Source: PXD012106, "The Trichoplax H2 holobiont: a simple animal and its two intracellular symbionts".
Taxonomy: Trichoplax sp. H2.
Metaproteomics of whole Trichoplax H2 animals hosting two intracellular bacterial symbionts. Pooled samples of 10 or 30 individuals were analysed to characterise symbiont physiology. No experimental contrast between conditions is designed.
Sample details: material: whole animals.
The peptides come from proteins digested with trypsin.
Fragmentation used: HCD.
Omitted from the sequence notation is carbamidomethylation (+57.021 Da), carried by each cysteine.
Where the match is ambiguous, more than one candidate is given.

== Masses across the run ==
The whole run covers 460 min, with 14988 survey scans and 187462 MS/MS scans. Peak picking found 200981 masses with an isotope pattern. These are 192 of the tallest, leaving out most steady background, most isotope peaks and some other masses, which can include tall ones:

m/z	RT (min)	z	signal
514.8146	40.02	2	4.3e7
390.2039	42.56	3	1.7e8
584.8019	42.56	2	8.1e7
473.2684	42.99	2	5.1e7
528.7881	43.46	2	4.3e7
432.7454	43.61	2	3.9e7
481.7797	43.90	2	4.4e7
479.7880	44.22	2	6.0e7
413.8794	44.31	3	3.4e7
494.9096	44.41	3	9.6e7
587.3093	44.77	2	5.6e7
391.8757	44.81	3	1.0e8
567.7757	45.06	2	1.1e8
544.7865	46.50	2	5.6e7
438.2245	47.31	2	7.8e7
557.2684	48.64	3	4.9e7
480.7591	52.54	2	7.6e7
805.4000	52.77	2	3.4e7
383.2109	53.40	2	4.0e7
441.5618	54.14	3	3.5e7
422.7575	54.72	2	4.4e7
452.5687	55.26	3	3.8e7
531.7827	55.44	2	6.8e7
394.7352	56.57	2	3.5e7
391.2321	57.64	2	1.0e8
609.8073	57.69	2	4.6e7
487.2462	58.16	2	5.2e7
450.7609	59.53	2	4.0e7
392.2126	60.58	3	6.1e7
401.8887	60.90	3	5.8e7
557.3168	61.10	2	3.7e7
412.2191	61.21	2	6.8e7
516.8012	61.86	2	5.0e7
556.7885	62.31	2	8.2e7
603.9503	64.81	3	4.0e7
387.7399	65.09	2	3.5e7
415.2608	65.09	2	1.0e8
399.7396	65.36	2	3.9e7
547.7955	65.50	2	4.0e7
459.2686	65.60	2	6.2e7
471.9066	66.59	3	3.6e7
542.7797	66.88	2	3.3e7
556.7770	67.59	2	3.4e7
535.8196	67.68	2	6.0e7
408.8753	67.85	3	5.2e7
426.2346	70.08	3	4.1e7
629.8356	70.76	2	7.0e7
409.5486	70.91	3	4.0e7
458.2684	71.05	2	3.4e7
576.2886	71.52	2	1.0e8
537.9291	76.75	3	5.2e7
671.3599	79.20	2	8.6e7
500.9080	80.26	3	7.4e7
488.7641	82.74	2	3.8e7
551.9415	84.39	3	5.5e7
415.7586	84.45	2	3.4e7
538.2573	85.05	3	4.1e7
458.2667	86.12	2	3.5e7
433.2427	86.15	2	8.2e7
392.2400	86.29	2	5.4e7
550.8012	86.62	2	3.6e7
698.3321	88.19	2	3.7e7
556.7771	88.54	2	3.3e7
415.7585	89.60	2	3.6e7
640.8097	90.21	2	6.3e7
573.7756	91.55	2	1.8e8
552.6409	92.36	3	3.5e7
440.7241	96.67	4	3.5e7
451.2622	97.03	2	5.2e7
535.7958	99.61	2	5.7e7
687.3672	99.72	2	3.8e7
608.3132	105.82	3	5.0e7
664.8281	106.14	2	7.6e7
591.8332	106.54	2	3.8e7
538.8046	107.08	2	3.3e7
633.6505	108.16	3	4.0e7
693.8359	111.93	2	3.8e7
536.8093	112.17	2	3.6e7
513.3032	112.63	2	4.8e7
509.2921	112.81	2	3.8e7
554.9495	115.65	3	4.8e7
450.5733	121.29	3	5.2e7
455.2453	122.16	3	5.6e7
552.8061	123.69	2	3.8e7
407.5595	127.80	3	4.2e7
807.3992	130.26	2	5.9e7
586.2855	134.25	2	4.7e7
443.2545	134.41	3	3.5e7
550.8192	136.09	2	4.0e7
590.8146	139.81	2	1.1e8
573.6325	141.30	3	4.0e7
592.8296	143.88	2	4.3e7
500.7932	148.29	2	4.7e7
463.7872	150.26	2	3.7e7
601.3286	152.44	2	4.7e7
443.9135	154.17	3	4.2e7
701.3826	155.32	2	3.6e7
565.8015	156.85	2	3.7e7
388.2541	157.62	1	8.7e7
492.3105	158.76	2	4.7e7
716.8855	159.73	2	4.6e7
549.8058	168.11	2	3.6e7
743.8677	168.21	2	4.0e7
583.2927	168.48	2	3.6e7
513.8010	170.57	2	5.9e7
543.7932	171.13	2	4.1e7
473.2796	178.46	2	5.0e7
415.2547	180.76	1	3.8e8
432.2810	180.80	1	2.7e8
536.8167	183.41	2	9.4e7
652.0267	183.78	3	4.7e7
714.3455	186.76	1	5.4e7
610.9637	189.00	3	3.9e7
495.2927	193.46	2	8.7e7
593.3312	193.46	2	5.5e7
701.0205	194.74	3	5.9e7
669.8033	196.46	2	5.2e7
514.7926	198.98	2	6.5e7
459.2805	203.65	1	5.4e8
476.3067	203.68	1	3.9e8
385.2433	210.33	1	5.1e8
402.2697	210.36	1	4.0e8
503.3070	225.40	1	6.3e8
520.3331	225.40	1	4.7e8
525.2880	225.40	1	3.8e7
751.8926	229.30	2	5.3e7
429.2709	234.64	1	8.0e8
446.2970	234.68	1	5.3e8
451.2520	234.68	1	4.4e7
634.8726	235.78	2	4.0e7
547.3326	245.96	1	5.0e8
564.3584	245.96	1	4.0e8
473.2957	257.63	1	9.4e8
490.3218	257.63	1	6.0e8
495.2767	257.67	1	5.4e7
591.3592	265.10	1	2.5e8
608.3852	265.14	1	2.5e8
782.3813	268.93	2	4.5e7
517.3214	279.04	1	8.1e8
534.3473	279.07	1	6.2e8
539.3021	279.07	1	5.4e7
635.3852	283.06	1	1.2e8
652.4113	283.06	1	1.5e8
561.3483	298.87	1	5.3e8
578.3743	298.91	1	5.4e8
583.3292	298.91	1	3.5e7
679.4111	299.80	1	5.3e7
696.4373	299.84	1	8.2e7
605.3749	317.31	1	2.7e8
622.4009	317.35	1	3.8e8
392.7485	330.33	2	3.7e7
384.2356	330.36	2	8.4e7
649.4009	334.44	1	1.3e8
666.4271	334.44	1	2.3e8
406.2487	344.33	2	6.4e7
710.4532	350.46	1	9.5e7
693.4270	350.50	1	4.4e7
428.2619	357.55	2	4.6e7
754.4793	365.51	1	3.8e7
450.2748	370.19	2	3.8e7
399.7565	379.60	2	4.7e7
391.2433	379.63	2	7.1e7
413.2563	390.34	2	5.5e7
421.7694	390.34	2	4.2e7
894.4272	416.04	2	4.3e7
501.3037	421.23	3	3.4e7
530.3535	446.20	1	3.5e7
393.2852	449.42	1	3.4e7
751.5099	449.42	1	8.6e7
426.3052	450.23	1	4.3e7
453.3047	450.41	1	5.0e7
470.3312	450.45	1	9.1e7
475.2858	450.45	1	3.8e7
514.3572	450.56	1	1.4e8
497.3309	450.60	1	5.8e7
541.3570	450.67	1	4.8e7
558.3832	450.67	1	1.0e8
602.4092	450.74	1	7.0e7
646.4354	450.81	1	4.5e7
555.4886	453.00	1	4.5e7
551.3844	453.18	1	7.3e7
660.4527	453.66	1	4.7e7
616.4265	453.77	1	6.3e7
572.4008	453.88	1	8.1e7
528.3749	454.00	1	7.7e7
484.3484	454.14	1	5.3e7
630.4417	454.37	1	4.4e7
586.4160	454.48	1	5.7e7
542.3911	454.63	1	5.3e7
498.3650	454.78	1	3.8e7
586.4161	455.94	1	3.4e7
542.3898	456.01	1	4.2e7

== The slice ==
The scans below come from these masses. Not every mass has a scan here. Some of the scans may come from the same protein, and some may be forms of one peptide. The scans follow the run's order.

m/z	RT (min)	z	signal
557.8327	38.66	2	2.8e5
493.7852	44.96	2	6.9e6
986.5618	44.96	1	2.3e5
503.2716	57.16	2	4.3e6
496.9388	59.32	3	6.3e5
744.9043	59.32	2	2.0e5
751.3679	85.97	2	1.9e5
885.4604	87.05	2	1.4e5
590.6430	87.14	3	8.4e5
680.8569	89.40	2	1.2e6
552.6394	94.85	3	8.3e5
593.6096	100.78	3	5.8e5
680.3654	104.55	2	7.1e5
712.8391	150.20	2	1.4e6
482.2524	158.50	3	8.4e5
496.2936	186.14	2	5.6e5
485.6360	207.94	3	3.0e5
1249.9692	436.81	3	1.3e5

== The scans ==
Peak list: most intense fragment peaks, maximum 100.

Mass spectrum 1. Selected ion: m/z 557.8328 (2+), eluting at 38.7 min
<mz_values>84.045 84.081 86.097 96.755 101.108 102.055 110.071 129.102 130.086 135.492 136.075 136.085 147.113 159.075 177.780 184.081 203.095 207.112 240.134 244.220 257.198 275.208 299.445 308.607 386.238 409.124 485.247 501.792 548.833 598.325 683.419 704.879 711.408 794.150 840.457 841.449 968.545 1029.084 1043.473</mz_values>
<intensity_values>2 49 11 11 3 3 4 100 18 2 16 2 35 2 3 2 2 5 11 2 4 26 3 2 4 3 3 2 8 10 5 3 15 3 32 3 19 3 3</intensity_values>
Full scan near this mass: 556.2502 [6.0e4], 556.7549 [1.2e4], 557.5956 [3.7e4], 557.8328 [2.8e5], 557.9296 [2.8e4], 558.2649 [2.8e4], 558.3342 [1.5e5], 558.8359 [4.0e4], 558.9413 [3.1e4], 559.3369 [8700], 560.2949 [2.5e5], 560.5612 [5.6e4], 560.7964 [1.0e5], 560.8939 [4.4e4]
Rank 1: ARQELLEKK, probability 85%; else none of these, probability 15%
From: Large ribosomal subunit protein uL4 C-terminal domain-containing protein (TRIADDRAFT_63312, B3RZ62, Trichoplax adhaerens)
Peak identities:
84.05  E-H2O immonium
84.08  K-NH3 immonium
86.10  L/I immonium
101.11  K immonium
102.06  E immonium
129.10  y1-H2O
130.09  y1-NH3
147.11  y1
257.20  y2-H2O
275.21  y2
386.24  y3-H2O
485.25  b4
548.83  precursor-H2O(2+)
598.33  b5
683.42  a6
711.41  b6
840.46  b7
968.55  b8

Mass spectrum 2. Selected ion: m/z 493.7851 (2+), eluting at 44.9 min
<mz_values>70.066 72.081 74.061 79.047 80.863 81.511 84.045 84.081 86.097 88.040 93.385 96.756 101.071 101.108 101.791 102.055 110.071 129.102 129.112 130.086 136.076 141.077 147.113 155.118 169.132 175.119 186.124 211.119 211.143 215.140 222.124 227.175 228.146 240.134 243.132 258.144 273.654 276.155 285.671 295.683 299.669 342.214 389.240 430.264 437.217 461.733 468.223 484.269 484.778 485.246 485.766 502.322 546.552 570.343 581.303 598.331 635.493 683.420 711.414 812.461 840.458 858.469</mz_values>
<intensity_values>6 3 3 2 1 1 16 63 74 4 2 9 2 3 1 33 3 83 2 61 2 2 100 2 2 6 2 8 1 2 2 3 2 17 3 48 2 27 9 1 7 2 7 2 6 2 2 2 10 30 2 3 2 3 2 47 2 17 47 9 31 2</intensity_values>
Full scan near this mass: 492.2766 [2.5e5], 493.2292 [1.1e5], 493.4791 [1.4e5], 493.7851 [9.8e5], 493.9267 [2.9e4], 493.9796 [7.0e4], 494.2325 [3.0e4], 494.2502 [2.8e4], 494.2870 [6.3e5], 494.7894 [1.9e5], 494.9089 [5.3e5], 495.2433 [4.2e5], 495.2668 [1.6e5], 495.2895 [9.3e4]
Against scan 1, this peptide measures about 128.10 Da lighter. Recurring here: that scan's b4, b5, b6, b7 and y1.
Rank 1: ARQELLEK, probability 98%
From: Large ribosomal subunit protein uL4 C-terminal domain-containing protein (TRIADDRAFT_63312, B3RZ62, Trichoplax adhaerens)
Peak identities:
84.05  E-H2O immonium
84.08  K-NH3 immonium
86.10  L/I immonium
101.07  Q immonium
101.11  K immonium
102.06  E immonium
129.10  y1-H2O
129.11  R immonium
130.09  y1-NH3
147.11  y1
211.12  b2-NH3
215.14  int EL-CO
227.18  int LL
228.15  b2
243.13  int EL
258.14  y2-H2O
276.16  y2
299.67  b5(2+)
389.24  y3
468.22  b4-NH3
484.78  precursor-H2O(2+)
485.25  b4
502.32  y4
581.30  b5-NH3
598.33  b5
683.42  a6
711.41  b6
812.46  a7
840.46  b7

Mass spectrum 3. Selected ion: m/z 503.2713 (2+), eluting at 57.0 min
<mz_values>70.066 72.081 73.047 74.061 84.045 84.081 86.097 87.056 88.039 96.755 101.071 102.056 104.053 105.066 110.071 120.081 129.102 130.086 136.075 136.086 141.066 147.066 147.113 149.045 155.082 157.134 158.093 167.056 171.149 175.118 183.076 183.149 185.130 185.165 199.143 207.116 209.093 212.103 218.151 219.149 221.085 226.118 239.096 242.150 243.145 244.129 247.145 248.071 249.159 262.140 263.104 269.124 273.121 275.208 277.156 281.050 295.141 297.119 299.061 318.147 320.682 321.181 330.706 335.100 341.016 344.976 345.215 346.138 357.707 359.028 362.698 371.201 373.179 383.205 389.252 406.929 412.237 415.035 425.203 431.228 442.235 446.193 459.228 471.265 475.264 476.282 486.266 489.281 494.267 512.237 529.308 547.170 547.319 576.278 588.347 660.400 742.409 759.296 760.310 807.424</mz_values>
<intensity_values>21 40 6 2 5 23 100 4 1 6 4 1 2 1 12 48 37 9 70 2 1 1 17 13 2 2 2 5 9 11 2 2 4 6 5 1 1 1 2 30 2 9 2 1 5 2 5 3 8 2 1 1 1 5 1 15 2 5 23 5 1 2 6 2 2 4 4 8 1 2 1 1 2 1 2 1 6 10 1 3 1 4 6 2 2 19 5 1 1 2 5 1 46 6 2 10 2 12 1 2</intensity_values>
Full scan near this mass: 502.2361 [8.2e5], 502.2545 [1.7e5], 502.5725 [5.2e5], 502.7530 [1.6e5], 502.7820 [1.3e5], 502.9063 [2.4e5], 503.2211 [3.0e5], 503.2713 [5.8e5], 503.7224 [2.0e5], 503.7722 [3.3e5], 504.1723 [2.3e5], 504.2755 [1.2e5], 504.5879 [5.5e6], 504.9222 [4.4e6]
Rank 1: [-17.0265]-QAYLASNKK, probability 99%
From: Large ribosomal subunit protein uL4 C-terminal domain-containing protein (TRIADDRAFT_63312, B3RZ62, Trichoplax adhaerens)
Peak identities:
84.05  a1
84.08  K-NH3 immonium
86.10  L/I immonium
87.06  N immonium
101.07  Q immonium
129.10  y1-H2O
130.09  y1-NH3
136.08  Y immonium
147.11  y1
155.08  a2
157.13  int LA-CO
183.08  b2
185.13  int LA
243.15  int NK
249.16  int YL-CO
273.12  int ASN
275.21  y2
277.16  int YL
318.15  a3
330.71  y6(2+)
346.14  b3
389.25  y3
412.24  y7(2+)
431.23  a4
459.23  b4
476.28  y4
494.27  precursor-H2O(2+)
529.31  y5-H2O
547.32  y5
660.40  y6

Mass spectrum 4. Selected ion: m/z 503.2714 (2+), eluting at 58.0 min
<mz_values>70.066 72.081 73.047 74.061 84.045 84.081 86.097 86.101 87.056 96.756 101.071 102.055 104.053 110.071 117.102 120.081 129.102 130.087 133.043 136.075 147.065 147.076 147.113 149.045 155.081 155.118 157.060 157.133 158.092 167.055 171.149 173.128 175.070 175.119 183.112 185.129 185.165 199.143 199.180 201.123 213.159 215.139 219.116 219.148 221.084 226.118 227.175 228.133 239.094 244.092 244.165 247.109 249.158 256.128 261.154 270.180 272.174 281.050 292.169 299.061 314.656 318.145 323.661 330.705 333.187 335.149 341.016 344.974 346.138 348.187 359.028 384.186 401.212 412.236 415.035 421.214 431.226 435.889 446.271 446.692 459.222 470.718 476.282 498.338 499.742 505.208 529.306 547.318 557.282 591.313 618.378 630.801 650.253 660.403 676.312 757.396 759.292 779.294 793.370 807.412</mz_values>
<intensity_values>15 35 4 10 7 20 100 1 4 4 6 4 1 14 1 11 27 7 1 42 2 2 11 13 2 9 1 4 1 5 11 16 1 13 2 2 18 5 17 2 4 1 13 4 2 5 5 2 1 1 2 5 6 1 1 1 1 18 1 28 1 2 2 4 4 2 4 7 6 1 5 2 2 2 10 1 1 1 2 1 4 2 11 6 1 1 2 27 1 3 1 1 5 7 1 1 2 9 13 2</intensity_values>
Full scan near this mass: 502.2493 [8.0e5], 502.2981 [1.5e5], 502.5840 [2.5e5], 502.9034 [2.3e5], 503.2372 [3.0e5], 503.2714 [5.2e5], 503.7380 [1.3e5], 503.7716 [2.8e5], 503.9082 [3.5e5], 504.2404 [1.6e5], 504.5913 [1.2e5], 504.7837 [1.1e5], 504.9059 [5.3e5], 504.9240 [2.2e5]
Same precursor as scan 3. Shared peaks include that scan's b3, b4, y1, y4, y5, y6, y6(2+) and y7(2+).
Rank 1: [-17.0265]-QAYLASNKK, probability 99%
From: Large ribosomal subunit protein uL4 C-terminal domain-containing protein (TRIADDRAFT_63312, B3RZ62, Trichoplax adhaerens)
Peak identities:
84.05  a1
84.08  K-NH3 immonium
86.10  L/I immonium
87.06  N immonium
101.07  Q immonium
129.10  y1-H2O
130.09  y1-NH3
136.08  Y immonium
147.11  y1
155.08  a2
318.15  a3
330.71  y6(2+)
346.14  b3
401.21  int ASNK
412.24  y7(2+)
421.21  b8-H2O(2+)
431.23  a4
459.22  b4
476.28  y4
529.31  y5-H2O
547.32  y5
660.40  y6

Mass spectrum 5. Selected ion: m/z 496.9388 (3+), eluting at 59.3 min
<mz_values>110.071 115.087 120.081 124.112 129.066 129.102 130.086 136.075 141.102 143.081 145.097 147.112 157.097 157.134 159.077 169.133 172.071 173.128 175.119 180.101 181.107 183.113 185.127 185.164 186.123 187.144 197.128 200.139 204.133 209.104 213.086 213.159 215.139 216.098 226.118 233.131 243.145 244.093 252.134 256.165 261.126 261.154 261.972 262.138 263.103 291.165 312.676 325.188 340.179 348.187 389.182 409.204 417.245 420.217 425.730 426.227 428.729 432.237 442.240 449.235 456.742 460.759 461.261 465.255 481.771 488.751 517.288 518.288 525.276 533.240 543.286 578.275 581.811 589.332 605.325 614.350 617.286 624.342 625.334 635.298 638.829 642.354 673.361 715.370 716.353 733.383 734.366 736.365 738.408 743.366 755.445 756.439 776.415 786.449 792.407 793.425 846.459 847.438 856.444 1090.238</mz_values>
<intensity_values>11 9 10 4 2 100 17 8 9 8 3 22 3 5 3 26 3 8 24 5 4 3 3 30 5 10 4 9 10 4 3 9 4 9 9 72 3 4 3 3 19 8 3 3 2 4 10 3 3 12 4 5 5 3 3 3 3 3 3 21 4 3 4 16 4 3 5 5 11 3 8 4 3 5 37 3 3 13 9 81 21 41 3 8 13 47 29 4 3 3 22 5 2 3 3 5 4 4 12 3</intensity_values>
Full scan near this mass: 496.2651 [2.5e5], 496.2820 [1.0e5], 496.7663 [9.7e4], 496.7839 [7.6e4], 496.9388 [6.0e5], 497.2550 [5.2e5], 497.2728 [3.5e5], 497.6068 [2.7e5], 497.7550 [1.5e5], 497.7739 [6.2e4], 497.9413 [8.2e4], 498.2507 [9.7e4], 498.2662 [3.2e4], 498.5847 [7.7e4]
Rank 1: KNQATVLVGETGSGK, probability 99%
From: RNA helicase (TRIADDRAFT_61750, B3SBV6, Trichoplax adhaerens)
Peak identities:
129.10  y1-H2O
130.09  y1-NH3
147.11  y1
186.12  y2-H2O
204.13  y2
226.12  b2-NH3
243.15  b2
291.17  y3
312.68  b6-H2O(2+)
348.19  y4
442.24  b4
449.24  y5
465.26  y10-NH3(2+)
525.28  b5-H2O
543.29  b5
578.28  y6
617.29  y7-H2O
624.34  b6-H2O
625.33  b6-NH3
635.30  y7
642.35  b6
716.35  y8-H2O
734.37  y8
738.41  b7-NH3
755.45  b7

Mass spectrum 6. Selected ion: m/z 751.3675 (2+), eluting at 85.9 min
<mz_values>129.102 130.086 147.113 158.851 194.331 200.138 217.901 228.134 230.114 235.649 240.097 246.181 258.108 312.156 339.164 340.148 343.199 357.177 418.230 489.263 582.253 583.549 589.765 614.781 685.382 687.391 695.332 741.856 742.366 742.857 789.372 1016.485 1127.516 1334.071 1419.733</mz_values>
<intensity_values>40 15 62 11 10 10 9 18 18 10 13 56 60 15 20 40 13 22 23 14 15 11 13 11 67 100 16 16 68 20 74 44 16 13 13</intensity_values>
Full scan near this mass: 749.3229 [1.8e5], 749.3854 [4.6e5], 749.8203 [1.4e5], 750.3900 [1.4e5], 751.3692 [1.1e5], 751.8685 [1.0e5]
Rank 1: QEVQNLGNEAGDVK isolated at M+1, probability 99%
From: RNA helicase (TRIADDRAFT_61750, B3SBV6, Trichoplax adhaerens)
Peak identities:
129.10  y1-H2O
130.09  y1-NH3
147.11  y1
200.14  int VQ-CO
228.13  int VQ
230.11  a2
240.10  b2-H2O
246.18  y2
258.11  b2
339.16  b3-H2O
340.15  b3-NH3
343.20  y3-H2O
357.18  b3
418.23  y4
489.26  y5
582.25  b5-NH3
695.33  b6-NH3
741.86  precursor-H2O(2+)
789.37  y8

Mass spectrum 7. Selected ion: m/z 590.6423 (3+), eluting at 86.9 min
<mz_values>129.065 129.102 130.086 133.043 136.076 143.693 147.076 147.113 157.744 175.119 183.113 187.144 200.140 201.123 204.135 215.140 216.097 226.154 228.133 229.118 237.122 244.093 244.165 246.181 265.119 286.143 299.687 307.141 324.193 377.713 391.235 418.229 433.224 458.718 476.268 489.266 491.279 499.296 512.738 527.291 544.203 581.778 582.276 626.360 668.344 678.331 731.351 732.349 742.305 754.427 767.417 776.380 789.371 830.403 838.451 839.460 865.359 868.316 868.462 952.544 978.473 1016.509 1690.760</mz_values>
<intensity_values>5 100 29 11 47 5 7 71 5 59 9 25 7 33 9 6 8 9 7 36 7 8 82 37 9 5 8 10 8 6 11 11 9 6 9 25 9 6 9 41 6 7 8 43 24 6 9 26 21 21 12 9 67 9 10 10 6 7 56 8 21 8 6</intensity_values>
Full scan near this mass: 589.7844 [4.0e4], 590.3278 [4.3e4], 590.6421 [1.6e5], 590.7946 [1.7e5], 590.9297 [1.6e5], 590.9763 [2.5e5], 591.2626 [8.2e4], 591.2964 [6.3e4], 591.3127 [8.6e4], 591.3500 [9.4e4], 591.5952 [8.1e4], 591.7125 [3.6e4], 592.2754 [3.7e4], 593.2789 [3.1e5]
Rank 1: IRQEVQNLGNEAGDVK, probability 99%
From: RNA helicase (TRIADDRAFT_61750, B3SBV6, Trichoplax adhaerens)
Peak identities:
129.10  y1-H2O
130.09  y1-NH3
147.11  y1
244.09  int AGD
246.18  y2
377.71  b6(2+)
418.23  y4
489.27  y5
491.28  b8(2+)
499.30  a4
527.29  b4
626.36  b5
678.33  y13-NH3(2+)
732.35  y7
754.43  b6
789.37  y8
868.46  b7
1016.51  y10

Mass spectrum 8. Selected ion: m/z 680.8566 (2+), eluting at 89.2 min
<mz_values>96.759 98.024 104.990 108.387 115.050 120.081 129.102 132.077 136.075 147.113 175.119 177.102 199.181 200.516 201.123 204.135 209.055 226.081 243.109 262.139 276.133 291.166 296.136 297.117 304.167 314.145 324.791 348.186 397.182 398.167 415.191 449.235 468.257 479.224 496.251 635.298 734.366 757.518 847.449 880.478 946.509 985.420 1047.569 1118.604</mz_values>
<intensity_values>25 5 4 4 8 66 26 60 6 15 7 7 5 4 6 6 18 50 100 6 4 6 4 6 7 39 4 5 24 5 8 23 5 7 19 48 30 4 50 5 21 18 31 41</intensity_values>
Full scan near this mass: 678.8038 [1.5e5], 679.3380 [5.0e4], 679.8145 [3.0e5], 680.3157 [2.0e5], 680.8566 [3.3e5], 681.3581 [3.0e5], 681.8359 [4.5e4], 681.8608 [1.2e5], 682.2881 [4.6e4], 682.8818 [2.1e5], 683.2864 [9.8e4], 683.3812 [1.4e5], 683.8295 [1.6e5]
Compared with scan 5, the neutral mass is about 128.10 Da lighter. The peaks in common include scan 5's y1, y2, y3, y4, y5, y7 and y8. Shifted by that mass: scan 5's b4 to 314.15 (b3 here), b5 to 415.19 (b4 here).
Rank 1: NQATVLVGETGSGK, probability 99%
From: RNA helicase (TRIADDRAFT_61750, B3SBV6, Trichoplax adhaerens)
Peak identities:
129.10  y1-H2O
147.11  y1
201.12  int TV
204.14  y2
226.08  b2-NH3
243.11  b2
291.17  y3
296.14  b3-H2O
297.12  b3-NH3
314.15  b3
348.19  y4
397.18  b4-H2O
398.17  b4-NH3
415.19  b4
449.24  y5
496.25  b5-H2O
635.30  y7
734.37  y8
847.45  y9
1047.57  y11
1118.60  y12

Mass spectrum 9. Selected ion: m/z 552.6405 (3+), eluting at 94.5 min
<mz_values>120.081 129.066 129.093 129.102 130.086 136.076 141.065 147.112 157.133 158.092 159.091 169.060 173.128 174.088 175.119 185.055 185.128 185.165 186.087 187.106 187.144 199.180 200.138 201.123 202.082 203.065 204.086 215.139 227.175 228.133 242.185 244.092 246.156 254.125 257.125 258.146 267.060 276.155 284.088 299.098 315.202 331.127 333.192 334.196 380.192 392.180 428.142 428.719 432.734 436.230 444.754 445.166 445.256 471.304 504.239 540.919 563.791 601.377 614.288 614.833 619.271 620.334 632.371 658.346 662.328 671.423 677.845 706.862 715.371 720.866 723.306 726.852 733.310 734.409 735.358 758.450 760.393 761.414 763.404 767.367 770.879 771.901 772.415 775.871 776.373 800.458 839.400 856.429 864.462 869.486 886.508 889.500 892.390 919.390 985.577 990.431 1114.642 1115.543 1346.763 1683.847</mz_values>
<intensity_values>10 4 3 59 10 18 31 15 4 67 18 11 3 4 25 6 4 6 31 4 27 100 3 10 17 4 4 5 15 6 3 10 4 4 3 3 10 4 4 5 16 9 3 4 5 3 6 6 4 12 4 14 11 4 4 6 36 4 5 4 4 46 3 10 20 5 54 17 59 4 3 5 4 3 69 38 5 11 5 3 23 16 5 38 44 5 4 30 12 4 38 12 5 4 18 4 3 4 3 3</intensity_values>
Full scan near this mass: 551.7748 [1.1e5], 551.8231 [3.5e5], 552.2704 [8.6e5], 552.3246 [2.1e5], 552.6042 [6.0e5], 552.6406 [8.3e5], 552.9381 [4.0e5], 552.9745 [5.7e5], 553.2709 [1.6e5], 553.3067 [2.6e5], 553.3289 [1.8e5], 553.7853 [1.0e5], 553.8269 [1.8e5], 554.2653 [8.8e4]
Rank 1: IINSNEVQSSIRPAK, probability 99%
From: Large ribosomal subunit protein uL4 C-terminal domain-containing protein (TRIADDRAFT_63312, B3RZ62, Trichoplax adhaerens)
Peak identities:
129.10  y1-H2O
130.09  y1-NH3
147.11  y1
199.18  a2
200.14  y2-H2O
201.12  y2-NH3
227.18  b2
315.20  y3
331.13  int SNE
445.17  int NSNE
471.30  y4
614.83  y11(2+)
658.35  y12(2+)
671.42  y6
706.86  y13-NH3(2+)
715.37  y13(2+)
758.45  y7
763.40  y14-NH3(2+)
869.49  y8-NH3
886.51  y8
985.58  y9

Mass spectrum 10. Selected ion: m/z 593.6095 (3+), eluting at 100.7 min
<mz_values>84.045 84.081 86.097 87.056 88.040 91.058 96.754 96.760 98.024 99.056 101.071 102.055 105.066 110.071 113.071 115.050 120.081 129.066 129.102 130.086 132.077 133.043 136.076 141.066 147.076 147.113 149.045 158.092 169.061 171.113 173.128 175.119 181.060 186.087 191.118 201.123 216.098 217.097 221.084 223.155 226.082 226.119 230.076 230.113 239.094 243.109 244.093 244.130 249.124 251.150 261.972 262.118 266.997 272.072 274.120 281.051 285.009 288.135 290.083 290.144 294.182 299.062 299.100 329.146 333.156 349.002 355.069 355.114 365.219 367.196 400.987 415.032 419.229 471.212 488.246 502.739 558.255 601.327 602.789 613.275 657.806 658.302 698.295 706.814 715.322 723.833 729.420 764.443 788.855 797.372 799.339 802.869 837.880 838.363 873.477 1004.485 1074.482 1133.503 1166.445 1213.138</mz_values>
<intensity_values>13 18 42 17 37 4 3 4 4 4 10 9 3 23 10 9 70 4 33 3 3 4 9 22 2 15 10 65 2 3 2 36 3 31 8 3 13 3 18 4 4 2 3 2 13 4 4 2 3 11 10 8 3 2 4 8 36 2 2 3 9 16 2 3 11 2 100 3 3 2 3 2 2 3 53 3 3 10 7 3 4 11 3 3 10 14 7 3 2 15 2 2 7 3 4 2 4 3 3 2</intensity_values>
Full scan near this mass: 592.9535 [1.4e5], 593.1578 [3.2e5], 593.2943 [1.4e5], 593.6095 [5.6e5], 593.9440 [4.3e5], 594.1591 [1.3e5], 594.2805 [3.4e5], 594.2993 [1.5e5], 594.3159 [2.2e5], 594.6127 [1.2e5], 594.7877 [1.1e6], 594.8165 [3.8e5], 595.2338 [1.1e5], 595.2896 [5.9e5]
Rank 1: NAFNQAECDKLPTDR, probability 99%
From: Polypeptide N-acetylgalactosaminyltransferase (TRIADDRAFT_27318, B3S0H0, Trichoplax adhaerens)
Peak identities:
84.05  E-H2O immonium
84.08  K-NH3 immonium
86.10  L/I immonium
87.06  a1
88.04  D immonium
101.07  Q immonium
102.06  E immonium
120.08  F immonium
133.04  C(cam) immonium
158.09  a2
169.06  b2-NH3
175.12  y1
186.09  b2
243.11  int NQ
244.13  int DK
262.12  int FN
272.07  int EC-H2O
290.08  int EC
290.14  y2
329.15  int QAE
333.16  b3
365.22  y6(2+)
471.21  y4-NH3
488.25  y4
502.74  y8(2+)
558.26  y9-H2O(2+)
601.33  y5
602.79  y10(2+)
657.81  y11-H2O(2+)
658.30  y11-NH3(2+)
715.32  y12-NH3(2+)
723.83  y12(2+)
729.42  y6
788.86  y13-NH3(2+)
797.37  y13(2+)
802.87  b14(2+)
1004.49  y8
1133.50  y9

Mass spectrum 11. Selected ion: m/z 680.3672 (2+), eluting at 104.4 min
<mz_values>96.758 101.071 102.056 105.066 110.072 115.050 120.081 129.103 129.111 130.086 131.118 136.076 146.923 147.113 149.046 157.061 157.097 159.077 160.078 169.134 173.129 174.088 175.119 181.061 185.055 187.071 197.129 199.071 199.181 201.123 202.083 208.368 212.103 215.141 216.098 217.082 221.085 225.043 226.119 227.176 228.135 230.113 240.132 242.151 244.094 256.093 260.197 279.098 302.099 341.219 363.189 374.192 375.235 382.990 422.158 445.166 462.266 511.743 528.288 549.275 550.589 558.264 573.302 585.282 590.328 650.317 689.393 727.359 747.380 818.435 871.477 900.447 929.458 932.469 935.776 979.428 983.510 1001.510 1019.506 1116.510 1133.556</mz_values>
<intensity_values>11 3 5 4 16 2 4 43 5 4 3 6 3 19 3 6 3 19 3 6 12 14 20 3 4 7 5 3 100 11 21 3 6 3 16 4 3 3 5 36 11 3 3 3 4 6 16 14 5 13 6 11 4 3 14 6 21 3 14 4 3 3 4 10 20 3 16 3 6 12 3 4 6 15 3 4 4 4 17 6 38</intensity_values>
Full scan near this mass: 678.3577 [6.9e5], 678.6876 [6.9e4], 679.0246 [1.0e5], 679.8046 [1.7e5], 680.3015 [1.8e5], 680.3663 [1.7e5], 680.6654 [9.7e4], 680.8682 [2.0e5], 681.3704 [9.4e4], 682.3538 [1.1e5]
Against scan 9, the neutral mass is about 296.18 Da lighter. Shared peaks include that scan's b2. Shifted by that mass: that scan's y4 to 175.12 (y1 here), y6 to 375.24 (y3 here), y7 to 462.27 (y4 here), y8 to 590.33 (y5 here), y9 to 689.39 (y6 here).
Rank 1: IINSNEVQSSIR, probability 99%
From: Large ribosomal subunit protein uL4 C-terminal domain-containing protein (TRIADDRAFT_63312, B3RZ62, Trichoplax adhaerens)
Peak identities:
101.07  Q immonium
102.06  E immonium
173.13  int SI-CO
174.09  int NS-CO
175.12  y1
199.18  a2
201.12  int SI
202.08  int NS
216.10  int QS
227.18  b2
228.14  int IN
244.09  int NE
341.22  b3
375.24  y3
445.17  int NSNE
462.27  y4
573.30  y5-NH3
590.33  y5
689.39  y6
818.44  y7
932.47  y8
1001.51  y9-H2O
1019.51  y9
1133.56  y10

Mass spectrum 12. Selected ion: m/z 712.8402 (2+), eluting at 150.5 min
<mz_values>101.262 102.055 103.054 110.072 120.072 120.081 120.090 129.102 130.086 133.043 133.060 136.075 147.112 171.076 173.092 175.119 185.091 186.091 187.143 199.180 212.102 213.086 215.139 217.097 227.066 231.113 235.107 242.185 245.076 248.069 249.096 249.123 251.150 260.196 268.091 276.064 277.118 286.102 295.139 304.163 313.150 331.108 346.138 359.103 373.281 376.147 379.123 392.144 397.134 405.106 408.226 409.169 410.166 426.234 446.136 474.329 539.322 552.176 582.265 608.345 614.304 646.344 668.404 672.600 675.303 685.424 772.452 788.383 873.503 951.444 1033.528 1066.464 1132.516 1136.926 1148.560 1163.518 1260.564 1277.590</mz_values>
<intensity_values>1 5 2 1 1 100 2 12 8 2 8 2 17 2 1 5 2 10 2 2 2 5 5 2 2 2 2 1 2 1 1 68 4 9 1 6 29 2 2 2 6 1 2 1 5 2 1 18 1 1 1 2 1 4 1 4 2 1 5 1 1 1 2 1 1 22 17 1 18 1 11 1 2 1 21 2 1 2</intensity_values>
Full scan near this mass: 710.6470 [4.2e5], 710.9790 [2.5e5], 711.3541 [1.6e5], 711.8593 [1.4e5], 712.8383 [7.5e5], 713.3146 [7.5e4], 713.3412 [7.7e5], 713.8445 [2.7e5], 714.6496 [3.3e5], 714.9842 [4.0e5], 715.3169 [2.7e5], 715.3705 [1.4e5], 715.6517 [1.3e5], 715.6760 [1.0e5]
Rank 1: FEDCTSPNTLLK, probability 99%
From: RNA helicase (TRIADDRAFT_61750, B3SBV6, Trichoplax adhaerens)
Peak identities:
102.06  E immonium
120.08  F immonium
129.10  y1-H2O
130.09  y1-NH3
133.04  C(cam) immonium
147.11  y1
185.09  int SP
187.14  int TL-CO
212.10  int PN
215.14  int TL
227.07  int ED-H2O
242.19  y2-H2O
245.08  int ED
248.07  int DC-CO
249.12  a2
260.20  y2
276.06  int DC
277.12  b2
295.14  int PNT-H2O
313.15  int PNT
373.28  y3
392.14  b3
405.11  int EDC
426.23  int PNTL
474.33  y4
539.32  int PNTLL
552.18  b4
668.40  y6-NH3
685.42  y6
772.45  y7
873.50  y8
1033.53  y9
1148.56  y10
1260.56  b11-H2O
1277.59  y11

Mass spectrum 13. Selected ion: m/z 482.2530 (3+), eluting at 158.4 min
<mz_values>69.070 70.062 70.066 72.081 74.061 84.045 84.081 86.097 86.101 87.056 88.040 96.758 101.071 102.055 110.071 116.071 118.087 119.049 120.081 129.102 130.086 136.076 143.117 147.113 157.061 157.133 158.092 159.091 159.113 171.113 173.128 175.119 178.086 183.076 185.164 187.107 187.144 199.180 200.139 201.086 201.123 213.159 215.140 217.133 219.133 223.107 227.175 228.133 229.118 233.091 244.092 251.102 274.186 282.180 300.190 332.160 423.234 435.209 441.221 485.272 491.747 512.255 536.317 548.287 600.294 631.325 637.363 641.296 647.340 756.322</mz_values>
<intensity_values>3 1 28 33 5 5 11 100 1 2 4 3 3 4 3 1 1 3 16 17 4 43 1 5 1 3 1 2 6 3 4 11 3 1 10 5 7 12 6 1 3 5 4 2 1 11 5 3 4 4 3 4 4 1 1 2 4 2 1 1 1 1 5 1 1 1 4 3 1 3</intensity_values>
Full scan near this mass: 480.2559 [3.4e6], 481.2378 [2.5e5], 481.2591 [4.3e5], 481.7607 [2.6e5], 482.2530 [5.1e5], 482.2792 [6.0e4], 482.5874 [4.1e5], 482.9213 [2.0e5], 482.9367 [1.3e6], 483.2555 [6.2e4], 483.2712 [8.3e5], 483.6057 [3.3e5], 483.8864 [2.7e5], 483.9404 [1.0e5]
Rank 1: YSVILLDEAHER, probability 99%
From: RNA helicase (TRIADDRAFT_61750, B3SBV6, Trichoplax adhaerens)
Peak identities:
72.08  V immonium
84.05  E-H2O immonium
86.10  L/I immonium
88.04  D immonium
102.06  E immonium
110.07  H immonium
136.08  Y immonium
158.09  y1-NH3
159.11  int SV-CO
175.12  y1
183.08  int EA-H2O
185.16  int VI-CO
187.11  int SV
199.18  int IL-CO
201.09  int EA
201.12  int LD-CO
213.16  int VI
223.11  a2
227.18  int IL
229.12  int LD
233.09  b2-H2O
251.10  b2
282.18  int SVI-H2O
300.19  int SVI
332.16  b3-H2O
435.21  y7(2+)
441.22  y3
491.75  y8(2+)
512.26  y4
548.29  y9(2+)
641.30  y5
756.32  y6

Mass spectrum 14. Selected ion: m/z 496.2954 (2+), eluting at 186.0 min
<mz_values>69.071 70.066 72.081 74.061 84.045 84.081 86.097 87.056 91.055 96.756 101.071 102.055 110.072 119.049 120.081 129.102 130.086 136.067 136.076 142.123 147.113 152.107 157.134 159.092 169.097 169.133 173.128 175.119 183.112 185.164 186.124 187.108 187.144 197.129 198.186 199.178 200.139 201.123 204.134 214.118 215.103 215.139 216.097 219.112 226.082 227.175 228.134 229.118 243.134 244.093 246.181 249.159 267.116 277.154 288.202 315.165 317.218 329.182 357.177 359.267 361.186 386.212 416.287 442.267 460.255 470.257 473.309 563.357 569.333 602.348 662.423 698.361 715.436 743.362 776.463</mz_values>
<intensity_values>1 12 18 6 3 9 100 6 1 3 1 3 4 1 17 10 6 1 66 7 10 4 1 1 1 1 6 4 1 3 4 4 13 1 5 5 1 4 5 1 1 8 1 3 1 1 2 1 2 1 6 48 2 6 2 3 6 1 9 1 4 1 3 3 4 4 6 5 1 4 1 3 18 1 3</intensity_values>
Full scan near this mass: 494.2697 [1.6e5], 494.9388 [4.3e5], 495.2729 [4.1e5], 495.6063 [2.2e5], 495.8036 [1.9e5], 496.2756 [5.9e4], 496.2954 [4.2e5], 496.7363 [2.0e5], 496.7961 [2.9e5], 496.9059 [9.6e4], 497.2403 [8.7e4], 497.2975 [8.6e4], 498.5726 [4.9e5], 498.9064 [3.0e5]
Rank 1: YILENIVK, probability 99%
From: RNA helicase (TRIADDRAFT_61750, B3SBV6, Trichoplax adhaerens)
Peak identities:
72.08  V immonium
84.05  E-H2O immonium
84.08  K-NH3 immonium
86.10  L/I immonium
87.06  N immonium
102.06  E immonium
129.10  y1-H2O
130.09  y1-NH3
136.08  Y immonium
147.11  y1
200.14  int NI-CO
216.10  int EN-CO
226.08  int EN-H2O
227.18  int IL
228.13  int NI
243.13  int LE
244.09  int EN
246.18  y2
249.16  a2
277.15  b2
357.18  int LEN
359.27  y3
470.26  int ILEN
473.31  y4
602.35  y5
715.44  y6
Likely interfering peptide: LTNVFVIGK [z=2] - y2 204.13, b2 215.14, y3 317.22, b3 329.18, y4 416.29, y5 563.36, y6 662.42, y7 776.46

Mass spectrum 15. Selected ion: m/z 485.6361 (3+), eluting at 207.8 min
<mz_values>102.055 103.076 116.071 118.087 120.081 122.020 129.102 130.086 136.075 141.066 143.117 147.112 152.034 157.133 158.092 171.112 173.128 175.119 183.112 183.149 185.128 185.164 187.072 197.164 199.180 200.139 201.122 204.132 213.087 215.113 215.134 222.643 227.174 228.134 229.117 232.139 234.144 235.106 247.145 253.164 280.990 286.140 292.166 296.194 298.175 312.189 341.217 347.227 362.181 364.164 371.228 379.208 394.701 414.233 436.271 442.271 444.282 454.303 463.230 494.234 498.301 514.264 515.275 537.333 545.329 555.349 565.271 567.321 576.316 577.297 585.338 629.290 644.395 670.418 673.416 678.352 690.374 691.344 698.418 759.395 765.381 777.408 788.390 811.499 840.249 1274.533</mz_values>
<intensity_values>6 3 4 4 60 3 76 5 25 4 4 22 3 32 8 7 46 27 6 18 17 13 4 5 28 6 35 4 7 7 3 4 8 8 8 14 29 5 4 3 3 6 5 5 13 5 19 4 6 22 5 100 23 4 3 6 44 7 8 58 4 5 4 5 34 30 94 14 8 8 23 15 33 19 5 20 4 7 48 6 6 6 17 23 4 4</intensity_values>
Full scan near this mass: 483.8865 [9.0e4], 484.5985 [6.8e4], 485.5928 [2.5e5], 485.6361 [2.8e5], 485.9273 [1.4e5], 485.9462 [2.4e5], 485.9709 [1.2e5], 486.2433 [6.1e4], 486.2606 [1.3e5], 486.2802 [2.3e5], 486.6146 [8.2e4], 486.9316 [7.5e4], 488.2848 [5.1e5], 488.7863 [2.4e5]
Rank 1: IRVESLLVTPISK, probability 99%
From: RNA helicase (TRIADDRAFT_61750, B3SBV6, Trichoplax adhaerens)
Peak identities:
102.06  E immonium
129.10  y1-H2O
130.09  y1-NH3
147.11  y1
222.64  y4(2+)
234.14  y2
253.16  b2-NH3
298.18  int VTP
312.19  int TPI
347.23  y3
444.28  y4
498.30  b4
545.33  y5
567.32  b5-H2O
585.34  b5
644.40  y6
670.42  a6
698.42  b6
811.50  b7
Likely interfering peptide: YKVADISLADFGR [z=3] - y1 175.12, y2 232.14, b2 292.17, y3 379.21, y4 494.23, y5 565.27, b5 577.30, y6 678.35, b6 690.37, y7 765.38, b7 777.41

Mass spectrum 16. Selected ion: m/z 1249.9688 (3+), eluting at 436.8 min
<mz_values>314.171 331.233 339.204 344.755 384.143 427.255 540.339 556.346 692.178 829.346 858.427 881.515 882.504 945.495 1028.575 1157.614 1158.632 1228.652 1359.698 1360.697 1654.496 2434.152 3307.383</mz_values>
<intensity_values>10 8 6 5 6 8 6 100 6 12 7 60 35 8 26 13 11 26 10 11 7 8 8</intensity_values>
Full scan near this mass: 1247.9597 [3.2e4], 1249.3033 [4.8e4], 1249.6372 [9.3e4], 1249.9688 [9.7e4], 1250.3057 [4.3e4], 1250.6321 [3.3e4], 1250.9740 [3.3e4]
Rank 1: ALELLNYLGALNDDGDLTDLGSLMAEFPLDPQLAK isolated at M+2, probability 85%; else none of these, probability 15%
From: RNA helicase (TRIADDRAFT_61750, B3SBV6, Trichoplax adhaerens)
Peak identities:
314.17  b3
331.23  y3
339.20  int PQL
427.26  b4
540.34  b5
556.35  y5
881.52  y8
1028.58  y9
1157.61  y10
1228.65  y11
1359.70  y12
1360.70  y12 isotope

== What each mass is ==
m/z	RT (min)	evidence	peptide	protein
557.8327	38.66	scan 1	ARQELLEKK	Large ribosomal subunit protein uL4 C-terminal domain-containing protein (B3RZ62)
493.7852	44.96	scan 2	ARQELLEK	Large ribosomal subunit protein uL4 C-terminal domain-containing protein (B3RZ62)
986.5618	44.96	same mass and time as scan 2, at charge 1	ARQELLEK	Large ribosomal subunit protein uL4 C-terminal domain-containing protein (B3RZ62)
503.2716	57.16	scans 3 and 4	[-17.0265]-QAYLASNKK	Large ribosomal subunit protein uL4 C-terminal domain-containing protein (B3RZ62)
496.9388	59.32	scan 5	KNQATVLVGETGSGK	RNA helicase (B3SBV6)
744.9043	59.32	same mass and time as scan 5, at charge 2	KNQATVLVGETGSGK	RNA helicase (B3SBV6)
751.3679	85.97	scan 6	QEVQNLGNEAGDVK isolated at M+1	RNA helicase (B3SBV6)
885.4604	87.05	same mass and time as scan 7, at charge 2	IRQEVQNLGNEAGDVK	RNA helicase (B3SBV6)
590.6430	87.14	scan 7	IRQEVQNLGNEAGDVK	RNA helicase (B3SBV6)
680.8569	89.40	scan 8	NQATVLVGETGSGK	RNA helicase (B3SBV6)
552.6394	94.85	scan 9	IINSNEVQSSIRPAK	Large ribosomal subunit protein uL4 C-terminal domain-containing protein (B3RZ62)
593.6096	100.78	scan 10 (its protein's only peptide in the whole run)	NAFNQAECDKLPTDR	Polypeptide N-acetylgalactosaminyltransferase (B3S0H0) (rests on one peptide)
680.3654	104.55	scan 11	IINSNEVQSSIR	Large ribosomal subunit protein uL4 C-terminal domain-containing protein (B3RZ62)
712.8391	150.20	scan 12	FEDCTSPNTLLK	RNA helicase (B3SBV6)
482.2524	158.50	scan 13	YSVILLDEAHER	RNA helicase (B3SBV6)
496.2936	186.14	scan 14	YILENIVK	RNA helicase (B3SBV6)
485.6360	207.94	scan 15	IRVESLLVTPISK	RNA helicase (B3SBV6)
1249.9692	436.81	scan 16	ALELLNYLGALNDDGDLTDLGSLMAEFPLDPQLAK isolated at M+2	RNA helicase (B3SBV6)

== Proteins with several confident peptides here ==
- Scans 1, 2, 3, 4, 9 and 11: 5 peptides of Large ribosomal subunit protein uL4 C-terminal domain-containing protein (TRIADDRAFT_63312, B3RZ62, Trichoplax adhaerens). These scans cover residues 269-283 and 315-332 of its 349 residues.
- Scans 5, 6, 7, 8, 12, 13, 14, 15 and 16: 9 peptides of RNA helicase (TRIADDRAFT_61750, B3SBV6, Trichoplax adhaerens). These scans cover residues 84-98, 162-173, 193-204, 258-273, 339-351, 427-461 and 666-673 of its 679 residues.